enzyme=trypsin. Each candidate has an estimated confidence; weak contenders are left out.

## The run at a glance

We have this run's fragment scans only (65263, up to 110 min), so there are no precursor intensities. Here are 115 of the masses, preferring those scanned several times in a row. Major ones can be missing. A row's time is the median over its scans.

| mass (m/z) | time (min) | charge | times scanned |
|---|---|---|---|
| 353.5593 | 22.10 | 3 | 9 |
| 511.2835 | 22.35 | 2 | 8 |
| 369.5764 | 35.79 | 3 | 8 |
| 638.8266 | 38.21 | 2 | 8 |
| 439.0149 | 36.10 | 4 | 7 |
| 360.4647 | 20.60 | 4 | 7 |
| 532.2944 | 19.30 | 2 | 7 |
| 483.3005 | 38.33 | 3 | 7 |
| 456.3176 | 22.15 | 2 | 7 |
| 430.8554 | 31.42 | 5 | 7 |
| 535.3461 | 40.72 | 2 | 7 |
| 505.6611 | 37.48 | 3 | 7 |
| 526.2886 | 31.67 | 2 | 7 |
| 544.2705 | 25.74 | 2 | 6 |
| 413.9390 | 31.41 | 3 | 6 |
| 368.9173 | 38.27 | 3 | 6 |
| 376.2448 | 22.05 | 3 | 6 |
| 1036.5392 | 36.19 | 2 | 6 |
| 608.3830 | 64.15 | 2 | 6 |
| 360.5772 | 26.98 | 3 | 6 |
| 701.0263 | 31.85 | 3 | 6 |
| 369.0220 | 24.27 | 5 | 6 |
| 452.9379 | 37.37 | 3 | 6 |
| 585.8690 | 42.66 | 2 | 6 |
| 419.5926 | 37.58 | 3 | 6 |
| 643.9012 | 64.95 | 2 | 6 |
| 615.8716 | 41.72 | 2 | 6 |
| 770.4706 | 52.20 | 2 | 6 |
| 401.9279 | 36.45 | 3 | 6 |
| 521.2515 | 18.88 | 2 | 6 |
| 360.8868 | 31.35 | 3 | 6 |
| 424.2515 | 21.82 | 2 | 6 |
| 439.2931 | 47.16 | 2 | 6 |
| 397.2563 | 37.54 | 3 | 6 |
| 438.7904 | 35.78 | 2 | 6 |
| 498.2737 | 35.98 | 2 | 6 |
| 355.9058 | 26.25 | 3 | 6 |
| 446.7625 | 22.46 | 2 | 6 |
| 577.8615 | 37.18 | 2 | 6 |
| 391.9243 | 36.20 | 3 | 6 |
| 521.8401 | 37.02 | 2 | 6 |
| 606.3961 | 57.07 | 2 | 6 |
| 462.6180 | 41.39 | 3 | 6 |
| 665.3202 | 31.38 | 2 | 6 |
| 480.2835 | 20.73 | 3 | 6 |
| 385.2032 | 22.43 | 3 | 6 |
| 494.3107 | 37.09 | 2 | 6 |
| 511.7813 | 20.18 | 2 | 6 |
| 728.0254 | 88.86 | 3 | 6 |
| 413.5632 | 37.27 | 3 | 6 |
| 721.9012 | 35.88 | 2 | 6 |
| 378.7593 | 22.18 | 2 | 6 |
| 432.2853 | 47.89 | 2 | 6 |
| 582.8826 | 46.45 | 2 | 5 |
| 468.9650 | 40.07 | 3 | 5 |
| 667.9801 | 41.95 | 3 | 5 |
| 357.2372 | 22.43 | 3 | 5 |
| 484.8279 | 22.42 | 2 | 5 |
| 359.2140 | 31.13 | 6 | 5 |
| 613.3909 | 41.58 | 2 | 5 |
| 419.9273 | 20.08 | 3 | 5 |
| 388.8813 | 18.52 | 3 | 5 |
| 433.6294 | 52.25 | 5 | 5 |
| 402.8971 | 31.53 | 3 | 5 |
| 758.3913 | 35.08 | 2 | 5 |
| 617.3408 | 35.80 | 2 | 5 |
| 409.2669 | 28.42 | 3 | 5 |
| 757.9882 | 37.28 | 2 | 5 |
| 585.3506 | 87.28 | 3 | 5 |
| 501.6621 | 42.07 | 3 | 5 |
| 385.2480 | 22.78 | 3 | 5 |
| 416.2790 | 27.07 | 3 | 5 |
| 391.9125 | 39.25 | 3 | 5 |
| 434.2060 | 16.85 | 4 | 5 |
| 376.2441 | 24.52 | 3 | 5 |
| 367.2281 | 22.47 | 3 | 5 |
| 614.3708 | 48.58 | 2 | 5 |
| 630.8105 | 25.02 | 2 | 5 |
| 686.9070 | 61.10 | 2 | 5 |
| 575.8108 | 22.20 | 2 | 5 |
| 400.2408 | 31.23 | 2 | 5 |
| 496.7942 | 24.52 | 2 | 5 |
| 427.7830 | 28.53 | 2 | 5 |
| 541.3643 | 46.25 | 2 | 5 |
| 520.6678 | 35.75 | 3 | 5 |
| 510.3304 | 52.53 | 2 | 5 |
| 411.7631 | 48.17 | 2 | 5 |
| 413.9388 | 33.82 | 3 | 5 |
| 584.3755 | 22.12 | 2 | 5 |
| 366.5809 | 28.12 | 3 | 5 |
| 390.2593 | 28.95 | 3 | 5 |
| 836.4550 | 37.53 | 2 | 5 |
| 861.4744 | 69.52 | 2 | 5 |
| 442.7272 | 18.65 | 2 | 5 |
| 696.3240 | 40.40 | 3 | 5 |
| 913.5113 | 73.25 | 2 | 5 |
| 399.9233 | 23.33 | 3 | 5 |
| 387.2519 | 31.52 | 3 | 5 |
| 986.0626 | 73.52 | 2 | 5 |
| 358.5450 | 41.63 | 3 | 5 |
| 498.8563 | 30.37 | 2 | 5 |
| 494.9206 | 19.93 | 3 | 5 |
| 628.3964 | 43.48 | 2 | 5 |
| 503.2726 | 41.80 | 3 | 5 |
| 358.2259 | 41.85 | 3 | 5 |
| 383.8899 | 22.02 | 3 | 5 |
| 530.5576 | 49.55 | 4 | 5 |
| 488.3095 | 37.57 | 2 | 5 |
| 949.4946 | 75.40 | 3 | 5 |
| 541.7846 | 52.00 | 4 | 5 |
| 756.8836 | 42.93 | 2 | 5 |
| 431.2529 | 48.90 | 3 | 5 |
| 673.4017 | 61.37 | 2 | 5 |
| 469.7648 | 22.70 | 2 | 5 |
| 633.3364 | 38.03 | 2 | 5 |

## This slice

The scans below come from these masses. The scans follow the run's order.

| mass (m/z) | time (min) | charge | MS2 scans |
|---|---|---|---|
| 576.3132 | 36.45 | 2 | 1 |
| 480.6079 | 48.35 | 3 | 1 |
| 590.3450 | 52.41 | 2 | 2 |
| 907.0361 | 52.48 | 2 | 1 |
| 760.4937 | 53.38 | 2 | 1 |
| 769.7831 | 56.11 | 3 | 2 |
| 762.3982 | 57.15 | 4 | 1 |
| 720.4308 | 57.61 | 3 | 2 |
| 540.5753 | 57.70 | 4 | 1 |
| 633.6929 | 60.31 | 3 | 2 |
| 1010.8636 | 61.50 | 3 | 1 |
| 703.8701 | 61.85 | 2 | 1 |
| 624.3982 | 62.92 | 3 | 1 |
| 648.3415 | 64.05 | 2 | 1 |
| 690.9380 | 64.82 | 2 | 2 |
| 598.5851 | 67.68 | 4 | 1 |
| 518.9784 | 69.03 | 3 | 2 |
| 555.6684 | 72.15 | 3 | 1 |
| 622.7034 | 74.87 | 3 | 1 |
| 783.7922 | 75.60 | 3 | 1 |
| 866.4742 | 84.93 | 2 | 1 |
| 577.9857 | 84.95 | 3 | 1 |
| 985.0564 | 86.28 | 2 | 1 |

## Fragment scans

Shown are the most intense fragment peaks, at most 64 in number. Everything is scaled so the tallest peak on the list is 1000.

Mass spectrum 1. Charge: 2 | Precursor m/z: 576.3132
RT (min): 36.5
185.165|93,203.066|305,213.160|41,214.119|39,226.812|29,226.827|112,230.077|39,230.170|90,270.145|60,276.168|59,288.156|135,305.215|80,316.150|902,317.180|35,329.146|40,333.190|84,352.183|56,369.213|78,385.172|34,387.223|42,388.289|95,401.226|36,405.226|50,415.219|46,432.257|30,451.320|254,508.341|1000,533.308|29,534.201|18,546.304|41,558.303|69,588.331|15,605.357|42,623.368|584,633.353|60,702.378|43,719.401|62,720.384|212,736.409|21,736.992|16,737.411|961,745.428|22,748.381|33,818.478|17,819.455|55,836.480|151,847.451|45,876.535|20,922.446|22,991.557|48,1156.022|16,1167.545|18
Top candidate: SDLVNDGK[TMTpro]
Probability: 0.99
Lower-ranked matches: none in contention
Ions assigned:
185.165,int LV-CO
203.066,b2
213.160,int LV
214.119,int VN
230.077,int ND
288.156,a3
305.215,cleaved tag
316.150,b3
329.146,int VND
369.213,y4^2
387.223,a4
415.219,b4
451.320,y1
508.341,y2
605.357,y3-H2O
623.368,y3
719.401,y4-H2O
720.384,y4-NH3
737.411,y4
819.455,y5-NH3
836.480,y5

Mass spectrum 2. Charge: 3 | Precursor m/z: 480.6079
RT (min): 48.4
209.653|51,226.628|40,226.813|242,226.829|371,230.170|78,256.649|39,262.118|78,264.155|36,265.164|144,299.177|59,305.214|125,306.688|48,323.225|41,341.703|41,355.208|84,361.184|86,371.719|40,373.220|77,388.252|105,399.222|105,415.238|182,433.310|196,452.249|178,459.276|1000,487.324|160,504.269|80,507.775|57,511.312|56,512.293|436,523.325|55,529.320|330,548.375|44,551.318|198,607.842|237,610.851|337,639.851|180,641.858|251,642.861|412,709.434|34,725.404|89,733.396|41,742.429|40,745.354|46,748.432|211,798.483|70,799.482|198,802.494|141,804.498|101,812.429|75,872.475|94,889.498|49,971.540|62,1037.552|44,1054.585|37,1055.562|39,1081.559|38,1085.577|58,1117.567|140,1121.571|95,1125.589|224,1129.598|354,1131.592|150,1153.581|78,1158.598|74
Top candidate: [TMTpro]-M[Oxidation]VFNVPTRR
Probability: 0.99
Lower-ranked matches: none in contention
Ions assigned:
256.649,y4-NH3^2
265.164,y4^2
305.214,cleaved tag
355.208,int PTR
361.184,int VFN
371.719,y6^2
415.238,y3-NH3
452.249,b1
459.276,parent-CH4SO^3
511.312,y4-H2O
512.293,y4-NH3
523.325,a2
529.320,y4
551.318,b2
725.404,y6-NH3
742.429,y6
748.432,b4-CH4SO
812.429,b4
872.475,y7-NH3
889.498,y7
971.540,y8-NH3

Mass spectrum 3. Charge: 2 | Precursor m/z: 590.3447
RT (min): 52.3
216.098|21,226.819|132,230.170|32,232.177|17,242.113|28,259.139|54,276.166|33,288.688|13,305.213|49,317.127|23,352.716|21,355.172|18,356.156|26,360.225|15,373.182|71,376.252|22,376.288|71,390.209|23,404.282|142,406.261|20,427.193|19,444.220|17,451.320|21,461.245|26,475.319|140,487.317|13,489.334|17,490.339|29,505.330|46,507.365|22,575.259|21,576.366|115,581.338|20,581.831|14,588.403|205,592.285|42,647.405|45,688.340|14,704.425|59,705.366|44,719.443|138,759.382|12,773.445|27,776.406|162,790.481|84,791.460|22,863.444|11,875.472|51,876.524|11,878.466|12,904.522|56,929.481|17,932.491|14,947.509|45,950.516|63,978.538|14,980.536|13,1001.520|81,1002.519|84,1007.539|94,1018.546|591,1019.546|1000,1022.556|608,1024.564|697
Top candidate: [TMTpro]-VAIMANTR
Probability: 0.99
Lower-ranked matches: none in contention
Ions assigned:
259.139,y2-NH3
276.166,y2
305.213,cleaved tag
317.127,int MAN
373.182,y3-NH3
376.288,a1
390.209,y3
404.282,b1
444.220,y4-NH3
461.245,y4
475.319,b2
575.259,y5-NH3
581.338,parent-H2O^2
581.831,parent-NH3^2
588.403,b3
592.285,y5
688.340,y6-NH3
705.366,y6
719.443,b4
759.382,y7-NH3
776.406,y7
790.481,b5
876.524,a6
904.522,b6

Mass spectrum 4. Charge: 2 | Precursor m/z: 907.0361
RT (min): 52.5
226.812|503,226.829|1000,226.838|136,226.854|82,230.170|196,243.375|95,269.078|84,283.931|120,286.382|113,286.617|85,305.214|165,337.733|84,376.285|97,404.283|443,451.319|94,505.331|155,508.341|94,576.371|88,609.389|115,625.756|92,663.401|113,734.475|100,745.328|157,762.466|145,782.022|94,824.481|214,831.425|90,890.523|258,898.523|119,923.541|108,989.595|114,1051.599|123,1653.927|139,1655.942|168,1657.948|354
Top candidate: [TMTpro]-VTASVQVTNTGK[TMTpro]
Probability: 0.99
Lower-ranked matches: none in contention
Ions assigned:
305.214,cleaved tag
376.285,a1
404.283,b1
451.319,y1
505.331,b2
508.341,y2
576.371,b3
609.389,y3
663.401,b4
734.475,a5
762.466,b5
824.481,y5
890.523,b6
898.523,parent-NH3^2
923.541,y6
989.595,b7
1051.599,y7

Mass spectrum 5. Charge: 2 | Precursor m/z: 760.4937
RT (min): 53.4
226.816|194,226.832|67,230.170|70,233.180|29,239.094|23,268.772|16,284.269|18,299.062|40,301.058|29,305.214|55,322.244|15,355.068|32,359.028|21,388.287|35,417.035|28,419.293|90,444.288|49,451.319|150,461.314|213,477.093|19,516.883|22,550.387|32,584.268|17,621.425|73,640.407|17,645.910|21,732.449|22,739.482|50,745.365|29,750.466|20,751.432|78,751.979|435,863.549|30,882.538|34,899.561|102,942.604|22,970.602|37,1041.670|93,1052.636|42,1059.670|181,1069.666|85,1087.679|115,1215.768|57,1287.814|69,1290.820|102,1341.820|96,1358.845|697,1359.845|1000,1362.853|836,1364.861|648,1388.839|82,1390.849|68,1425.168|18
Top candidate: [TMTpro]-RPVLEAVK[TMTpro]
Probability: 0.99
Lower-ranked matches: none in contention
Ions assigned:
305.214,cleaved tag
451.319,y1
461.314,b1
550.387,y2
621.425,y3
640.407,b3-NH3
732.449,y4-H2O
750.466,y4
751.979,parent-NH3^2
863.549,y5
882.538,b5-NH3
899.561,b5
942.604,a6
970.602,b6
1041.670,y7-H2O
1052.636,b7-NH3
1059.670,y7
1069.666,b7

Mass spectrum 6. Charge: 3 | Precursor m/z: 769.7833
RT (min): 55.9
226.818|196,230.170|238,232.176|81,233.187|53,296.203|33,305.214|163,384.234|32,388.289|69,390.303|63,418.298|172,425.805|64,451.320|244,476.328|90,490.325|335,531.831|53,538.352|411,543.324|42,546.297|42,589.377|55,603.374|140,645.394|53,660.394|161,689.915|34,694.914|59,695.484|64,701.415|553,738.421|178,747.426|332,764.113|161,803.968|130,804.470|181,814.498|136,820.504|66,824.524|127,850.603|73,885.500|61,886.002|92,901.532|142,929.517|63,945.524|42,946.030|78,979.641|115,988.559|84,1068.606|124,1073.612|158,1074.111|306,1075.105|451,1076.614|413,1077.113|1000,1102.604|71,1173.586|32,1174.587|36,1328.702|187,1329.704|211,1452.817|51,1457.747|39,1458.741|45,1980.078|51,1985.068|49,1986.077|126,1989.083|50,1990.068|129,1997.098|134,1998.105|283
Top candidate: [TMTpro]-LK[TMTpro]EPENSSIYSK[TMTpro]
Probability: 0.99
Lower-ranked matches: none in contention
Ions assigned:
305.214,cleaved tag
390.303,a1
418.298,b1
425.805,b2^2
451.320,y1
490.325,b3^2
538.352,y2
603.374,b5^2
660.394,b6^2
701.415,y3
738.421,b8-H2O^2
747.426,b8^2
764.113,parent-NH3^3
803.968,b9^2
804.470,b9^2+i
814.498,y4
850.603,b2
885.500,b10^2
886.002,b10^2+i
901.532,y5
945.524,y11^2
946.030,y11^2+i
979.641,b3
988.559,y6
1102.604,y7
1328.702,y9
1329.704,y9+i
1457.747,y10
1458.741,y10+i

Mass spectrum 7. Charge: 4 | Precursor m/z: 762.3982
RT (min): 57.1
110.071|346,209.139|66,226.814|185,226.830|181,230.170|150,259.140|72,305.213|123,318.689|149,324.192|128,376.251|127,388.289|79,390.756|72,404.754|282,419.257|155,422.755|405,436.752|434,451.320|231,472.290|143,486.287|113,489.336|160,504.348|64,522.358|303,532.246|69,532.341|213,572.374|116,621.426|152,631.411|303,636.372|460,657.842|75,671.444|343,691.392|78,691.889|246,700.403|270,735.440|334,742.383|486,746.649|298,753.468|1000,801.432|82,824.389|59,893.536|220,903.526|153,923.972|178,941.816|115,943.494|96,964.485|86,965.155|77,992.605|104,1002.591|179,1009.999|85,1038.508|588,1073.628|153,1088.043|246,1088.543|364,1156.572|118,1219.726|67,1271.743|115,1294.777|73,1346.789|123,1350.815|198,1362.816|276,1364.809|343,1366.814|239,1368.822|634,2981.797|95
Top candidate: [TMTpro]-ALM[Oxidation]VHVGGDNMSDQPK[TMTpro]PLGGGGER
Probability: 0.99
Lower-ranked matches: none in contention
Ions assigned:
110.071,H immonium
305.213,cleaved tag
376.251,b1
436.752,b5^2
486.287,b6^2
489.336,b2
532.246,y6
572.374,b3-CH4SO
636.372,b3
657.842,b10^2
671.444,b4-CH4SO
691.392,y11-H2O^2
691.889,y11-NH3^2
700.403,y11^2
735.440,b4
742.383,y8
801.432,y13^2
824.389,b13^2
923.972,y15^2
1009.999,y17^2
1038.508,y18^2
1088.043,y19^2
1088.543,y19^2+i
1156.572,y20^2
1271.743,y10

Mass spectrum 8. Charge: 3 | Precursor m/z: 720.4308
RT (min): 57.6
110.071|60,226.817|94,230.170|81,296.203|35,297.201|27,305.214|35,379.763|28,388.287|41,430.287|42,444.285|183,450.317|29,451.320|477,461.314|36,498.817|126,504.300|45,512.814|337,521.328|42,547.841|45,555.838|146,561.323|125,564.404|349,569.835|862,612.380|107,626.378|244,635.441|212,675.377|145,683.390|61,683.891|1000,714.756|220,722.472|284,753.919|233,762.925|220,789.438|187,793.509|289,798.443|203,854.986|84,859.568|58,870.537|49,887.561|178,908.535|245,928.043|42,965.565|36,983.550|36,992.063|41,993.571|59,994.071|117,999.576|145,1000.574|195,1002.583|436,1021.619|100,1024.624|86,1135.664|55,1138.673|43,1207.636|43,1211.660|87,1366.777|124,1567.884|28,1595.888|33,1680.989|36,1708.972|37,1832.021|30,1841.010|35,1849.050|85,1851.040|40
Top candidate: [TMTpro]-RLLAEHNLDASAIK[TMTpro]
Probability: 0.99
Lower-ranked matches: none in contention
Ions assigned:
110.071,H immonium
305.214,cleaved tag
379.763,b4^2
444.285,b5^2
451.320,y1
461.314,b1
504.300,b6-NH3^2
512.814,b6^2
561.323,b7-NH3^2
564.404,y2
569.835,b7^2
626.378,b8^2
635.441,y3
675.377,b9-NH3^2
683.891,b9^2
714.756,parent-NH3^3
722.472,y4
753.919,b11-H2O^2
762.925,b11^2
789.438,b12-H2O^2
793.509,y5
798.443,b12^2
854.986,b13^2
859.568,a5
870.537,b5-NH3
887.561,b5
908.535,y6
1021.619,y7
1024.624,b6
1135.664,y8
1138.673,b7
1366.777,b9
1567.884,y12-H2O
1595.888,b12
1708.972,b13

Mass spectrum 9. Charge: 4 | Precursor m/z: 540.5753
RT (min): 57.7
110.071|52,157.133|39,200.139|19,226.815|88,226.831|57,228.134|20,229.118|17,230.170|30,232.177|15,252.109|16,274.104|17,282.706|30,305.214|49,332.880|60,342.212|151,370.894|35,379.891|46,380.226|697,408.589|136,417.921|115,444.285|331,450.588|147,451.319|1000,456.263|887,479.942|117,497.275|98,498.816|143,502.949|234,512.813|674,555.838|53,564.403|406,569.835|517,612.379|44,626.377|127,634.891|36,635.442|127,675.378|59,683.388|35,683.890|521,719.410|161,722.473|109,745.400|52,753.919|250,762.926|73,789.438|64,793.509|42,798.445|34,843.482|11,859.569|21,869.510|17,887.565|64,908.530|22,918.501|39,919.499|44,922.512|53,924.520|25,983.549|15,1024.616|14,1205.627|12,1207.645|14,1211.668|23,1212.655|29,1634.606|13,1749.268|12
Same neutral mass as scan 8, at another charge and at about the same time. The peaks in common include scan 8's b11^2, b12^2, y1, y2, y3, y4, y5 and y6.
Top candidate: [TMTpro]-RLLAEHNLDASAIK[TMTpro]
Probability: 0.99
Lower-ranked matches: none in contention
Ions assigned:
110.071,H immonium
200.139,int NL-CO
228.134,int NL
229.118,int LD
252.109,int HN
274.104,int DAS
282.706,y2^2
305.214,cleaved tag
342.212,b6^3
380.226,b7^3
417.921,b8^3
444.285,b5^2
451.319,y1
456.263,b9^3
479.942,b10^3
512.813,b6^2
564.403,y2
569.835,b7^2
626.377,b8^2
635.442,y3
675.378,b9-NH3^2
683.890,b9^2
719.410,b10^2
722.473,y4
753.919,b11-H2O^2
762.926,b11^2
789.438,b12-H2O^2
793.509,y5
798.445,b12^2
859.569,a5
887.565,b5
908.530,y6
1024.616,b6

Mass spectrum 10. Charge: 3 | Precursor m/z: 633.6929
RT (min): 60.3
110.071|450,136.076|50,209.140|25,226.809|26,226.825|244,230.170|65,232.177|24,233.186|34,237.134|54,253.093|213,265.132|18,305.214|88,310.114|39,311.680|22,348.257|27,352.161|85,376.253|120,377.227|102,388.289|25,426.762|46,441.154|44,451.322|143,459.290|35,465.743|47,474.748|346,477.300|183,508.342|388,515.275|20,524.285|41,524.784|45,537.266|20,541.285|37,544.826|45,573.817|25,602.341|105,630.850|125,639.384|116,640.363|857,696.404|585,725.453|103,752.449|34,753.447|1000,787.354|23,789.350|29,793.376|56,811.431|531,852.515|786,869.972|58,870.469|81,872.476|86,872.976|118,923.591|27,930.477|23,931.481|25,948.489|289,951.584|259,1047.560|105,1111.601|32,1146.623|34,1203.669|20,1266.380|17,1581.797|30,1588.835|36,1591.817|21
Top candidate: [TMTpro]-ATYIVVHDGMGK[TMTpro]
Probability: 0.99
Lower-ranked matches: none in contention
Ions assigned:
110.071,H immonium
136.076,Y immonium
209.140,int VH-CO
237.134,int VH
253.093,int HD
305.214,cleaved tag
310.114,int HDG
311.680,y3-NH3^2
348.257,a1
352.161,int VHD
376.253,b1
441.154,int HDGM
451.322,y1
459.290,b2-H2O
465.743,y6-H2O^2
474.748,y6^2
477.300,b2
508.342,y2
515.275,y7-H2O^2
524.285,y7^2
524.784,y7^2+i
544.826,b7^2
573.817,y8^2
602.341,b8^2
630.850,b9^2
639.384,y3
640.363,b3
696.404,y4
725.453,a4
753.447,b4
811.431,y5
852.515,b5
923.591,a6
930.477,y6-H2O
931.481,y6-H2O+i
948.489,y6
951.584,b6
1047.560,y7
1146.623,y8
1203.669,b8

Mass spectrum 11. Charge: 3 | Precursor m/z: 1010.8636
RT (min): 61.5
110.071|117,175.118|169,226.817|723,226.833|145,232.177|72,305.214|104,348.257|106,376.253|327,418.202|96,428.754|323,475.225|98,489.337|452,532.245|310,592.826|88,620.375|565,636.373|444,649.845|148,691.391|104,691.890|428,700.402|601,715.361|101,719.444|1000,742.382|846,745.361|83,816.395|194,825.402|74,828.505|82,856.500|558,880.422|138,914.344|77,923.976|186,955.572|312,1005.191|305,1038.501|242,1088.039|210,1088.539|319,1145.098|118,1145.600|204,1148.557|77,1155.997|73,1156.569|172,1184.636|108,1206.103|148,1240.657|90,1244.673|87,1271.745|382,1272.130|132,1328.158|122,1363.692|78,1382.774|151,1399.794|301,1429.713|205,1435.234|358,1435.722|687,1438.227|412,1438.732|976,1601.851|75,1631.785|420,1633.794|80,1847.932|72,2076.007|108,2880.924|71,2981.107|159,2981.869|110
Against scan 7, the neutral mass is about 15.99 Da lighter. Shared peaks include scan 7's y6, y8, y10, y11^2, y15^2, y18^2, y19^2 and y20^2. Moved by the same mass, divided by the ion's charge: scan 7's b3 to 620.375, b4 to 719.444, b5^2 to 428.754, b10^2 to 649.845, b13^2 to 816.395.
Top candidate: [TMTpro]-ALMVHVGGDNMSDQPK[TMTpro]PLGGGGER
Probability: 0.99
Lower-ranked matches: none in contention
Ions assigned:
110.071,H immonium
175.118,y1
305.214,cleaved tag
348.257,a1
376.253,b1
418.202,y4
428.754,b5^2
475.225,y5
489.337,b2
532.245,y6
592.826,b9^2
620.375,b3
636.373,y10^2
649.845,b10^2
691.391,y11-H2O^2
691.890,y11-NH3^2
700.402,y11^2
715.361,b11^2
719.444,b4
742.382,y8
816.395,b13^2
828.505,a5
856.500,b5
880.422,b14^2
923.976,y15^2
955.572,b6
1005.191,parent-NH3^3
1038.501,y18^2
1088.039,y19^2
1088.539,y19^2+i
1145.098,b16^2
1145.600,b16^2+i
1156.569,y20^2
1184.636,b9
1206.103,y21^2
1271.745,y10
1328.158,y23^2
1382.774,y11-NH3
1399.794,y11
1429.713,b11
1601.851,y13
1631.785,b13
2076.007,y18

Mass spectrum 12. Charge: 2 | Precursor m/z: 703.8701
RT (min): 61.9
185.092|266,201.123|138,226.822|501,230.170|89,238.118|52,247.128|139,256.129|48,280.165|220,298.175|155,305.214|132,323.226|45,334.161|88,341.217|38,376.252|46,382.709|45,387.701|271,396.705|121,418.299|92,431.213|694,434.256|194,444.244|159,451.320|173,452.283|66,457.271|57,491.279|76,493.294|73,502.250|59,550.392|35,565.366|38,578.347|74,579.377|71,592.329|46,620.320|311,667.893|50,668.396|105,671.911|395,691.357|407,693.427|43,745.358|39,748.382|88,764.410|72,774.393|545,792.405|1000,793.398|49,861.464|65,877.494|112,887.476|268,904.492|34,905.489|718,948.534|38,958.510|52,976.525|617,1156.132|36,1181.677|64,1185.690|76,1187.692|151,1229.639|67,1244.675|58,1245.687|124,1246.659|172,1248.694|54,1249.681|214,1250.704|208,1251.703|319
Top candidate: [TMTpro]-EGEATLAPSLD
Probability: 0.99
Lower-ranked matches: none in contention
Ions assigned:
185.092,int PS
201.123,int SL
238.118,int APS-H2O
247.128,y2
256.129,int APS
280.165,int PSL-H2O
298.175,int PSL
305.214,cleaved tag
334.161,y3
431.213,y4
434.256,b1
491.279,b2
502.250,y5
592.329,a3
620.320,b3
691.357,b4
764.410,a5
774.393,b5-H2O
792.405,b5
877.494,a6
887.476,b6-H2O
905.489,b6
948.534,a7
958.510,b7-H2O
976.525,b7

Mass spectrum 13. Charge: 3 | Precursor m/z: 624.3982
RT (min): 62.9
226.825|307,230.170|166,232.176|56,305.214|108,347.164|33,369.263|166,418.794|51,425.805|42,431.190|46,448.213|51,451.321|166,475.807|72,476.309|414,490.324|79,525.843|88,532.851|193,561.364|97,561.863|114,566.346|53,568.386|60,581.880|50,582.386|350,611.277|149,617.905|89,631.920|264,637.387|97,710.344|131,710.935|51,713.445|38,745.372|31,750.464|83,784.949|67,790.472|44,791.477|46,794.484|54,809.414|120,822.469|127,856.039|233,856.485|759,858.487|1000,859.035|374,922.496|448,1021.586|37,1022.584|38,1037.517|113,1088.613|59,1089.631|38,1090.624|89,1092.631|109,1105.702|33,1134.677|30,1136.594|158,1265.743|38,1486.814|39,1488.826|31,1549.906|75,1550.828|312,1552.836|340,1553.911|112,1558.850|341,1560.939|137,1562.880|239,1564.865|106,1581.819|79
Top candidate: [TMTpro]-K[TMTpro]IEAALADK[TMTpro]
Probability: 0.90
Lower-ranked matches: none in contention
Ions assigned:
305.214,cleaved tag
369.263,b1^2
425.805,b2^2
451.321,y1
490.324,b3^2
525.843,b4^2
561.364,b5^2
561.863,b5^2+i
566.346,y2
617.905,b6^2
637.387,y3
710.935,b8^2
750.464,y4
1021.586,y7
1022.584,y7+i
1134.677,y8

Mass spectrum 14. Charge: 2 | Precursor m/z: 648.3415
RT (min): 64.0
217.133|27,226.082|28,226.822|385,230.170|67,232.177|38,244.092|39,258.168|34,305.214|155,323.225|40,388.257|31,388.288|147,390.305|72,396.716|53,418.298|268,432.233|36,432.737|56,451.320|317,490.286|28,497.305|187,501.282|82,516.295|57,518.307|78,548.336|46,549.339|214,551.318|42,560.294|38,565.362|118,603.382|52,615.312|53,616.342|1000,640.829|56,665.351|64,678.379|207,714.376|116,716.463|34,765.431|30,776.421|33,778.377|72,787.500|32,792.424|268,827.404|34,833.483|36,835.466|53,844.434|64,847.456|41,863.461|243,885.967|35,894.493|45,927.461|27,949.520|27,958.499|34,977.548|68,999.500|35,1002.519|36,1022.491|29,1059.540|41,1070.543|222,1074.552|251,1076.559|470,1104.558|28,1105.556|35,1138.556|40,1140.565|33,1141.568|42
Top candidate: [TMTpro]-M[Oxidation]YYPFVR
Probability: 0.90
Lower-ranked matches: none in contention
Ions assigned:
305.214,cleaved tag
501.282,y4-NH3
518.307,y4
551.318,b2-CH4SO
615.312,b2
616.342,parent-CH4SO^2
714.376,b3-CH4SO
778.377,b3
827.404,y6-NH3
844.434,y6
958.499,b5-CH4SO
1022.491,b5

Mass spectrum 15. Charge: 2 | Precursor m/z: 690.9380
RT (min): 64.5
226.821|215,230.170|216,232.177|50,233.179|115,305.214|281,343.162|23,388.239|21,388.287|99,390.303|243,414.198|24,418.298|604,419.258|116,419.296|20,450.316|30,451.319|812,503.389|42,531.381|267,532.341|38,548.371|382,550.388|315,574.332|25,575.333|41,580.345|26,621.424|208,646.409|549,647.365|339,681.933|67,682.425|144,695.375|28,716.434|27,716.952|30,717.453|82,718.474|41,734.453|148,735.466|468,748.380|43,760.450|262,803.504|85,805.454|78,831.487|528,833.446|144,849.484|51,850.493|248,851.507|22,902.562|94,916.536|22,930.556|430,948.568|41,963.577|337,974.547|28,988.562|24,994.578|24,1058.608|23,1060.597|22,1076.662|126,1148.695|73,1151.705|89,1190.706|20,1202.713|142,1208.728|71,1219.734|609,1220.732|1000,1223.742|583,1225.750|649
Top candidate: [TMTpro]-LLDNAVK[TMTpro]
Probability: 0.98
Lower-ranked matches: none in contention
Ions assigned:
305.214,cleaved tag
343.162,int LDN
390.303,a1
414.198,int LDNA
418.298,b1
451.319,y1
503.389,a2
531.381,b2
550.388,y2
621.424,y3
646.409,b3
681.933,parent-H2O^2
682.425,parent-NH3^2
717.453,y4-H2O
735.466,y4
760.450,b4
831.487,b5
850.493,y5
902.562,a6
930.556,b6
963.577,y6

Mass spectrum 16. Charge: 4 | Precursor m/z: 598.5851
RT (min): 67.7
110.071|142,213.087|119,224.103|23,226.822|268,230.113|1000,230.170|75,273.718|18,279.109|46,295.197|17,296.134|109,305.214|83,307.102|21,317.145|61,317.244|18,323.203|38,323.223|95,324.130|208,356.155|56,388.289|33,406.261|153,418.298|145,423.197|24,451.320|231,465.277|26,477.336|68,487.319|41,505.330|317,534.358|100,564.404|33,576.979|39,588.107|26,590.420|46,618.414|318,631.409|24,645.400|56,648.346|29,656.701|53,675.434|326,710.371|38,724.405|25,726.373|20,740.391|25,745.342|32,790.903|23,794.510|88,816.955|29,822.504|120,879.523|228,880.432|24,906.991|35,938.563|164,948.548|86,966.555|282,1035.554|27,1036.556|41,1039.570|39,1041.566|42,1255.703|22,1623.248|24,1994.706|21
Top candidate: no reliable match

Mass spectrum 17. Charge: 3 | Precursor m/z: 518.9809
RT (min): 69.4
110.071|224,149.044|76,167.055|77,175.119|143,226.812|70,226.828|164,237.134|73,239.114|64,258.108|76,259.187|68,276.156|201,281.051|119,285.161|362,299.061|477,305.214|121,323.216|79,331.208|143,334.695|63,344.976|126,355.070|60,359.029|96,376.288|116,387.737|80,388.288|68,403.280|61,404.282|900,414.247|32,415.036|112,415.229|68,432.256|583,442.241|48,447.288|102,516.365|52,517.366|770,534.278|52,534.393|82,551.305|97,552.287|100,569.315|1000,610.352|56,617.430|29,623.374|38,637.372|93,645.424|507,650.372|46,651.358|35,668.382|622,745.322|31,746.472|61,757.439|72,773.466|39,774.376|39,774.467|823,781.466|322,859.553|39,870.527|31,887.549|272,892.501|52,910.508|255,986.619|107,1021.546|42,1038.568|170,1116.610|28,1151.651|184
Top candidate: [TMTpro]-VIQELVHTGVR
Probability: 0.99
Lower-ranked matches: none in contention
Ions assigned:
110.071,H immonium
175.119,y1
237.134,int VH
239.114,int HT
258.108,int QE
276.156,y5-H2O^2
285.161,y5^2
305.214,cleaved tag
331.208,y3
334.695,y6^2
376.288,a1
404.282,b1
414.247,y4-H2O
415.229,y4-NH3
432.256,y4
517.366,b2
551.305,y5-H2O
552.287,y5-NH3
569.315,y5
617.430,a3
645.424,b3
650.372,y6-H2O
651.358,y6-NH3
668.382,y6
746.472,a4
757.439,b4-NH3
774.467,b4
781.466,y7
859.553,a5
870.527,b5-NH3
887.549,b5
892.501,y8-H2O
910.508,y8
986.619,b6
1021.546,y9-NH3
1038.568,y9
1151.651,y10

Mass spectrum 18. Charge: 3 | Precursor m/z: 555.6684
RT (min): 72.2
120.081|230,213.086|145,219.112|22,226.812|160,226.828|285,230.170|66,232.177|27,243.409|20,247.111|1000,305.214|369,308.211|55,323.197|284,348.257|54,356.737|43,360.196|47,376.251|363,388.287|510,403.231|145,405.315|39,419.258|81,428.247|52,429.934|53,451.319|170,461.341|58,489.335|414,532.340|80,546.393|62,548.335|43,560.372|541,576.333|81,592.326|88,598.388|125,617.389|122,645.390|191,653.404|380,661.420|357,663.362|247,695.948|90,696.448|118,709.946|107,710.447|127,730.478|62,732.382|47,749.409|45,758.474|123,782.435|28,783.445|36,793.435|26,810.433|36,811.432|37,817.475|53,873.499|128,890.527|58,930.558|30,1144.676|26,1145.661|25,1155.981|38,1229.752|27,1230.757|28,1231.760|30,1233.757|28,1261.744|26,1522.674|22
Top candidate: [TMTpro]-AIATPDK[TMTpro]LPM
Probability: 0.99
Lower-ranked matches: none in contention
Ions assigned:
213.086,int PD
247.111,y2
305.214,cleaved tag
348.257,a1
360.196,y3
376.251,b1
461.341,a2
489.335,b2
546.393,int K[TMTpro]L
548.335,int DK[TMTpro]
560.372,b3
645.390,int PDK[TMTpro]
653.404,b7^2
661.420,b4
709.946,b8^2
710.447,b8^2+i
730.478,a5
758.474,b5
873.499,b6

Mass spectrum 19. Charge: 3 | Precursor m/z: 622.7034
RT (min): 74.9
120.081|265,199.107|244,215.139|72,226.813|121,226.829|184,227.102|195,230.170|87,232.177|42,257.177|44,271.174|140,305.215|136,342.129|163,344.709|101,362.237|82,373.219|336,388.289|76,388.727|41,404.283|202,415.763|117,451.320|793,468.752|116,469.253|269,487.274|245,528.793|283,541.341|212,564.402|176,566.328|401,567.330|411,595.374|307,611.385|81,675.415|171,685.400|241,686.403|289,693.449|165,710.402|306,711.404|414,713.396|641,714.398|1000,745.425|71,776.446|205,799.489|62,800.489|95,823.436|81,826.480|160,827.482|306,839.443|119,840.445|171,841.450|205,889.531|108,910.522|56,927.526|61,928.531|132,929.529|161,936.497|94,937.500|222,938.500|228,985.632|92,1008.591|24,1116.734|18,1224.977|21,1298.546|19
Top candidate: [TMTpro]-VHFGIDTVELK[TMTpro]
Probability: 0.99
Lower-ranked matches: none in contention
Ions assigned:
120.081,F immonium
271.174,b2^2
305.215,cleaved tag
344.709,b3^2
373.219,b4^2
404.283,b1
451.320,y1
487.274,b6^2
528.793,b7-H2O^2
541.341,b2
564.402,y2
693.449,y3
745.425,b4
1008.591,y6

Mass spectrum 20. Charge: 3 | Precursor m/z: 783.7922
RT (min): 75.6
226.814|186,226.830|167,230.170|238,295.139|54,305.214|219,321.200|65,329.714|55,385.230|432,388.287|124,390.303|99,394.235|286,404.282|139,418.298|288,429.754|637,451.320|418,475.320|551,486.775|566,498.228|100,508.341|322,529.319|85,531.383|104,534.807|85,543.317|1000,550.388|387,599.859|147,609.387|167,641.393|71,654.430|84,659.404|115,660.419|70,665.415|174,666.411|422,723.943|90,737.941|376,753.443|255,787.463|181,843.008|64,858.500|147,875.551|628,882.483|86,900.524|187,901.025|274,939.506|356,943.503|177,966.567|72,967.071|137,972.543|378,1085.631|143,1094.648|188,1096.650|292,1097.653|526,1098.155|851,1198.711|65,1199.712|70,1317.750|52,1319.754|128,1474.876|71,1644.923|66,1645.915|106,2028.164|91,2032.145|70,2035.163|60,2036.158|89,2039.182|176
Top candidate: [TMTpro]-VAPSQANILVLGESGTGK[TMTpro]
Probability: 0.99
Lower-ranked matches: none in contention
Ions assigned:
305.214,cleaved tag
404.282,b1
451.320,y1
475.320,b2
498.228,int PSQAN
508.341,y2
609.387,y3
641.393,b4-H2O
659.404,b4
666.411,y4
753.443,y5
787.463,b5
858.500,b6
882.483,y6
939.506,y7
972.543,b7
1085.631,b8
1198.711,b9
1199.712,b9+i

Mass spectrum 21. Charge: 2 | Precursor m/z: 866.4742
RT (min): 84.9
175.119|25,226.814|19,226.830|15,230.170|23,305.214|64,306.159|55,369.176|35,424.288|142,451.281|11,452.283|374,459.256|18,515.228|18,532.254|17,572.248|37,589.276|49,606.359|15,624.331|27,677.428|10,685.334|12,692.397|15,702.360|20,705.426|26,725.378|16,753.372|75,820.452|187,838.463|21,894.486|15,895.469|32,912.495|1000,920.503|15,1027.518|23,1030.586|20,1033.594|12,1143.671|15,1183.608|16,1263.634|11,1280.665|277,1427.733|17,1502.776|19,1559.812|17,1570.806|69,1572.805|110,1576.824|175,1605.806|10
Top candidate: [TMTpro]-FPGVDPLLGPEMR
Probability: 0.99
Lower-ranked matches: none in contention
Ions assigned:
175.119,y1
305.214,cleaved tag
306.159,y2
369.176,int PGVD
424.288,a1
452.283,b1
515.228,y4-NH3
532.254,y4
572.248,y5-NH3
589.276,y5
606.359,b3
677.428,a4
685.334,y6-NH3
702.360,y6
705.426,b4
820.452,b5
894.486,y8-H2O
895.469,y8-NH3
912.495,y8
1027.518,y9
1030.586,b7
1143.671,b8
1183.608,y11
1263.634,y12-NH3
1280.665,y12

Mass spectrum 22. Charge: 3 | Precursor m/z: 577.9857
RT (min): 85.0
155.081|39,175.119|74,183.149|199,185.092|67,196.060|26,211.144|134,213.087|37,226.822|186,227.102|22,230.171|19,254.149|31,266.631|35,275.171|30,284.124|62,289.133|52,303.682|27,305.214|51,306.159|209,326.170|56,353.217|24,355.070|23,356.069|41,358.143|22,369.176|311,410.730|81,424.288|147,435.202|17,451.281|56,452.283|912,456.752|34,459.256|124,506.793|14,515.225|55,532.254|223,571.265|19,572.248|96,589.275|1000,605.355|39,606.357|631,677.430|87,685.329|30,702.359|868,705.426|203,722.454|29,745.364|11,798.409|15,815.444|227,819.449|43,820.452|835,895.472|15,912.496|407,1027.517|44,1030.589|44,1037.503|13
The same neutral mass as scan 21, in a different charge state and at about the same time. Recurring here: scan 21's b7, y1, y2, y4, y5, y6, y8 and y9.
Top candidate: [TMTpro]-FPGVDPLLGPEMR
Probability: 0.99
Lower-ranked matches: none in contention
Ions assigned:
155.081,int PG
175.119,y1
183.149,int PL-CO
185.092,int DP-CO
211.144,int PL
213.087,int DP
227.102,int PE
254.149,int PGV
266.631,y4^2
284.124,int GPE
289.133,y2-NH3
305.214,cleaved tag
306.159,y2
326.170,int DPL
358.143,int PEM
369.176,int PGVD
424.288,a1
435.202,y3
452.283,b1
456.752,y8^2
515.225,y4-NH3
532.254,y4
571.265,y5-H2O
572.248,y5-NH3
589.275,y5
606.357,b3
677.430,a4
685.329,y6-NH3
702.359,y6
705.426,b4
798.409,y7-NH3
815.444,y7
820.452,b5
895.472,y8-NH3
912.496,y8
1027.517,y9
1030.589,b7

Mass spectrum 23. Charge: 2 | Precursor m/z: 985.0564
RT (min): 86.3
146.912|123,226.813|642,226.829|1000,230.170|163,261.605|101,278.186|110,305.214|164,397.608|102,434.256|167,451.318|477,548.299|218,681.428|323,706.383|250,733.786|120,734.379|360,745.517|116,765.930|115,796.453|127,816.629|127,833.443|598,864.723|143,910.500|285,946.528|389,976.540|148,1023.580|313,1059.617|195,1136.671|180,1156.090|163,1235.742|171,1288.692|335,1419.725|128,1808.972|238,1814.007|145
Top candidate: [TMTpro]-ENWVLLNDMVK[TMTpro]
Probability: 0.99
Lower-ranked matches: none in contention
Ions assigned:
305.214,cleaved tag
434.256,b1
451.318,y1
548.299,b2
681.428,y3
706.383,a3
734.379,b3
796.453,y4
833.443,b4
910.500,y5
946.528,b5
976.540,parent-NH3^2
1023.580,y6
1059.617,b6
1136.671,y7
1235.742,y8
1288.692,b8
1419.725,b9

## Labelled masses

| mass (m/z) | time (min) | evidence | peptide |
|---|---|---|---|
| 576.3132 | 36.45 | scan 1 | SDLVNDGK[TMTpro] |
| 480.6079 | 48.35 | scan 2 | [TMTpro]-M[Oxidation]VFNVPTRR |
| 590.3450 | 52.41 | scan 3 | [TMTpro]-VAIMANTR |
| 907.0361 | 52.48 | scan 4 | [TMTpro]-VTASVQVTNTGK[TMTpro] |
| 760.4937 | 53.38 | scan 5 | [TMTpro]-RPVLEAVK[TMTpro] |
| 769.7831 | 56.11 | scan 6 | [TMTpro]-LK[TMTpro]EPENSSIYSK[TMTpro] |
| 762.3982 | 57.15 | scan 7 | [TMTpro]-ALM[Oxidation]VHVGGDNMSDQPK[TMTpro]PLGGGGER |
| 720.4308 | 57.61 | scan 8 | [TMTpro]-RLLAEHNLDASAIK[TMTpro] |
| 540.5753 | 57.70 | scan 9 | [TMTpro]-RLLAEHNLDASAIK[TMTpro] |
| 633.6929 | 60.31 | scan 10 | [TMTpro]-ATYIVVHDGMGK[TMTpro] |
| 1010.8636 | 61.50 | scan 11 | [TMTpro]-ALMVHVGGDNMSDQPK[TMTpro]PLGGGGER |
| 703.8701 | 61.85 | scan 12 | [TMTpro]-EGEATLAPSLD |
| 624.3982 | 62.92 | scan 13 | [TMTpro]-K[TMTpro]IEAALADK[TMTpro] |
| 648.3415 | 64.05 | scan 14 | [TMTpro]-M[Oxidation]YYPFVR |
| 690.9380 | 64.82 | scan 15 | [TMTpro]-LLDNAVK[TMTpro] |
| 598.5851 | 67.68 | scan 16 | unknown |
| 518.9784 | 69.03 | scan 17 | [TMTpro]-VIQELVHTGVR |
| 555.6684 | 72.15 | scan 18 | [TMTpro]-AIATPDK[TMTpro]LPM |
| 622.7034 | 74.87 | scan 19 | [TMTpro]-VHFGIDTVELK[TMTpro] |
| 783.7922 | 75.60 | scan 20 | [TMTpro]-VAPSQANILVLGESGTGK[TMTpro] |
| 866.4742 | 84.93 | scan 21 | [TMTpro]-FPGVDPLLGPEMR |
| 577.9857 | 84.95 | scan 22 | [TMTpro]-FPGVDPLLGPEMR |
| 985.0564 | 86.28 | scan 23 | [TMTpro]-ENWVLLNDMVK[TMTpro] |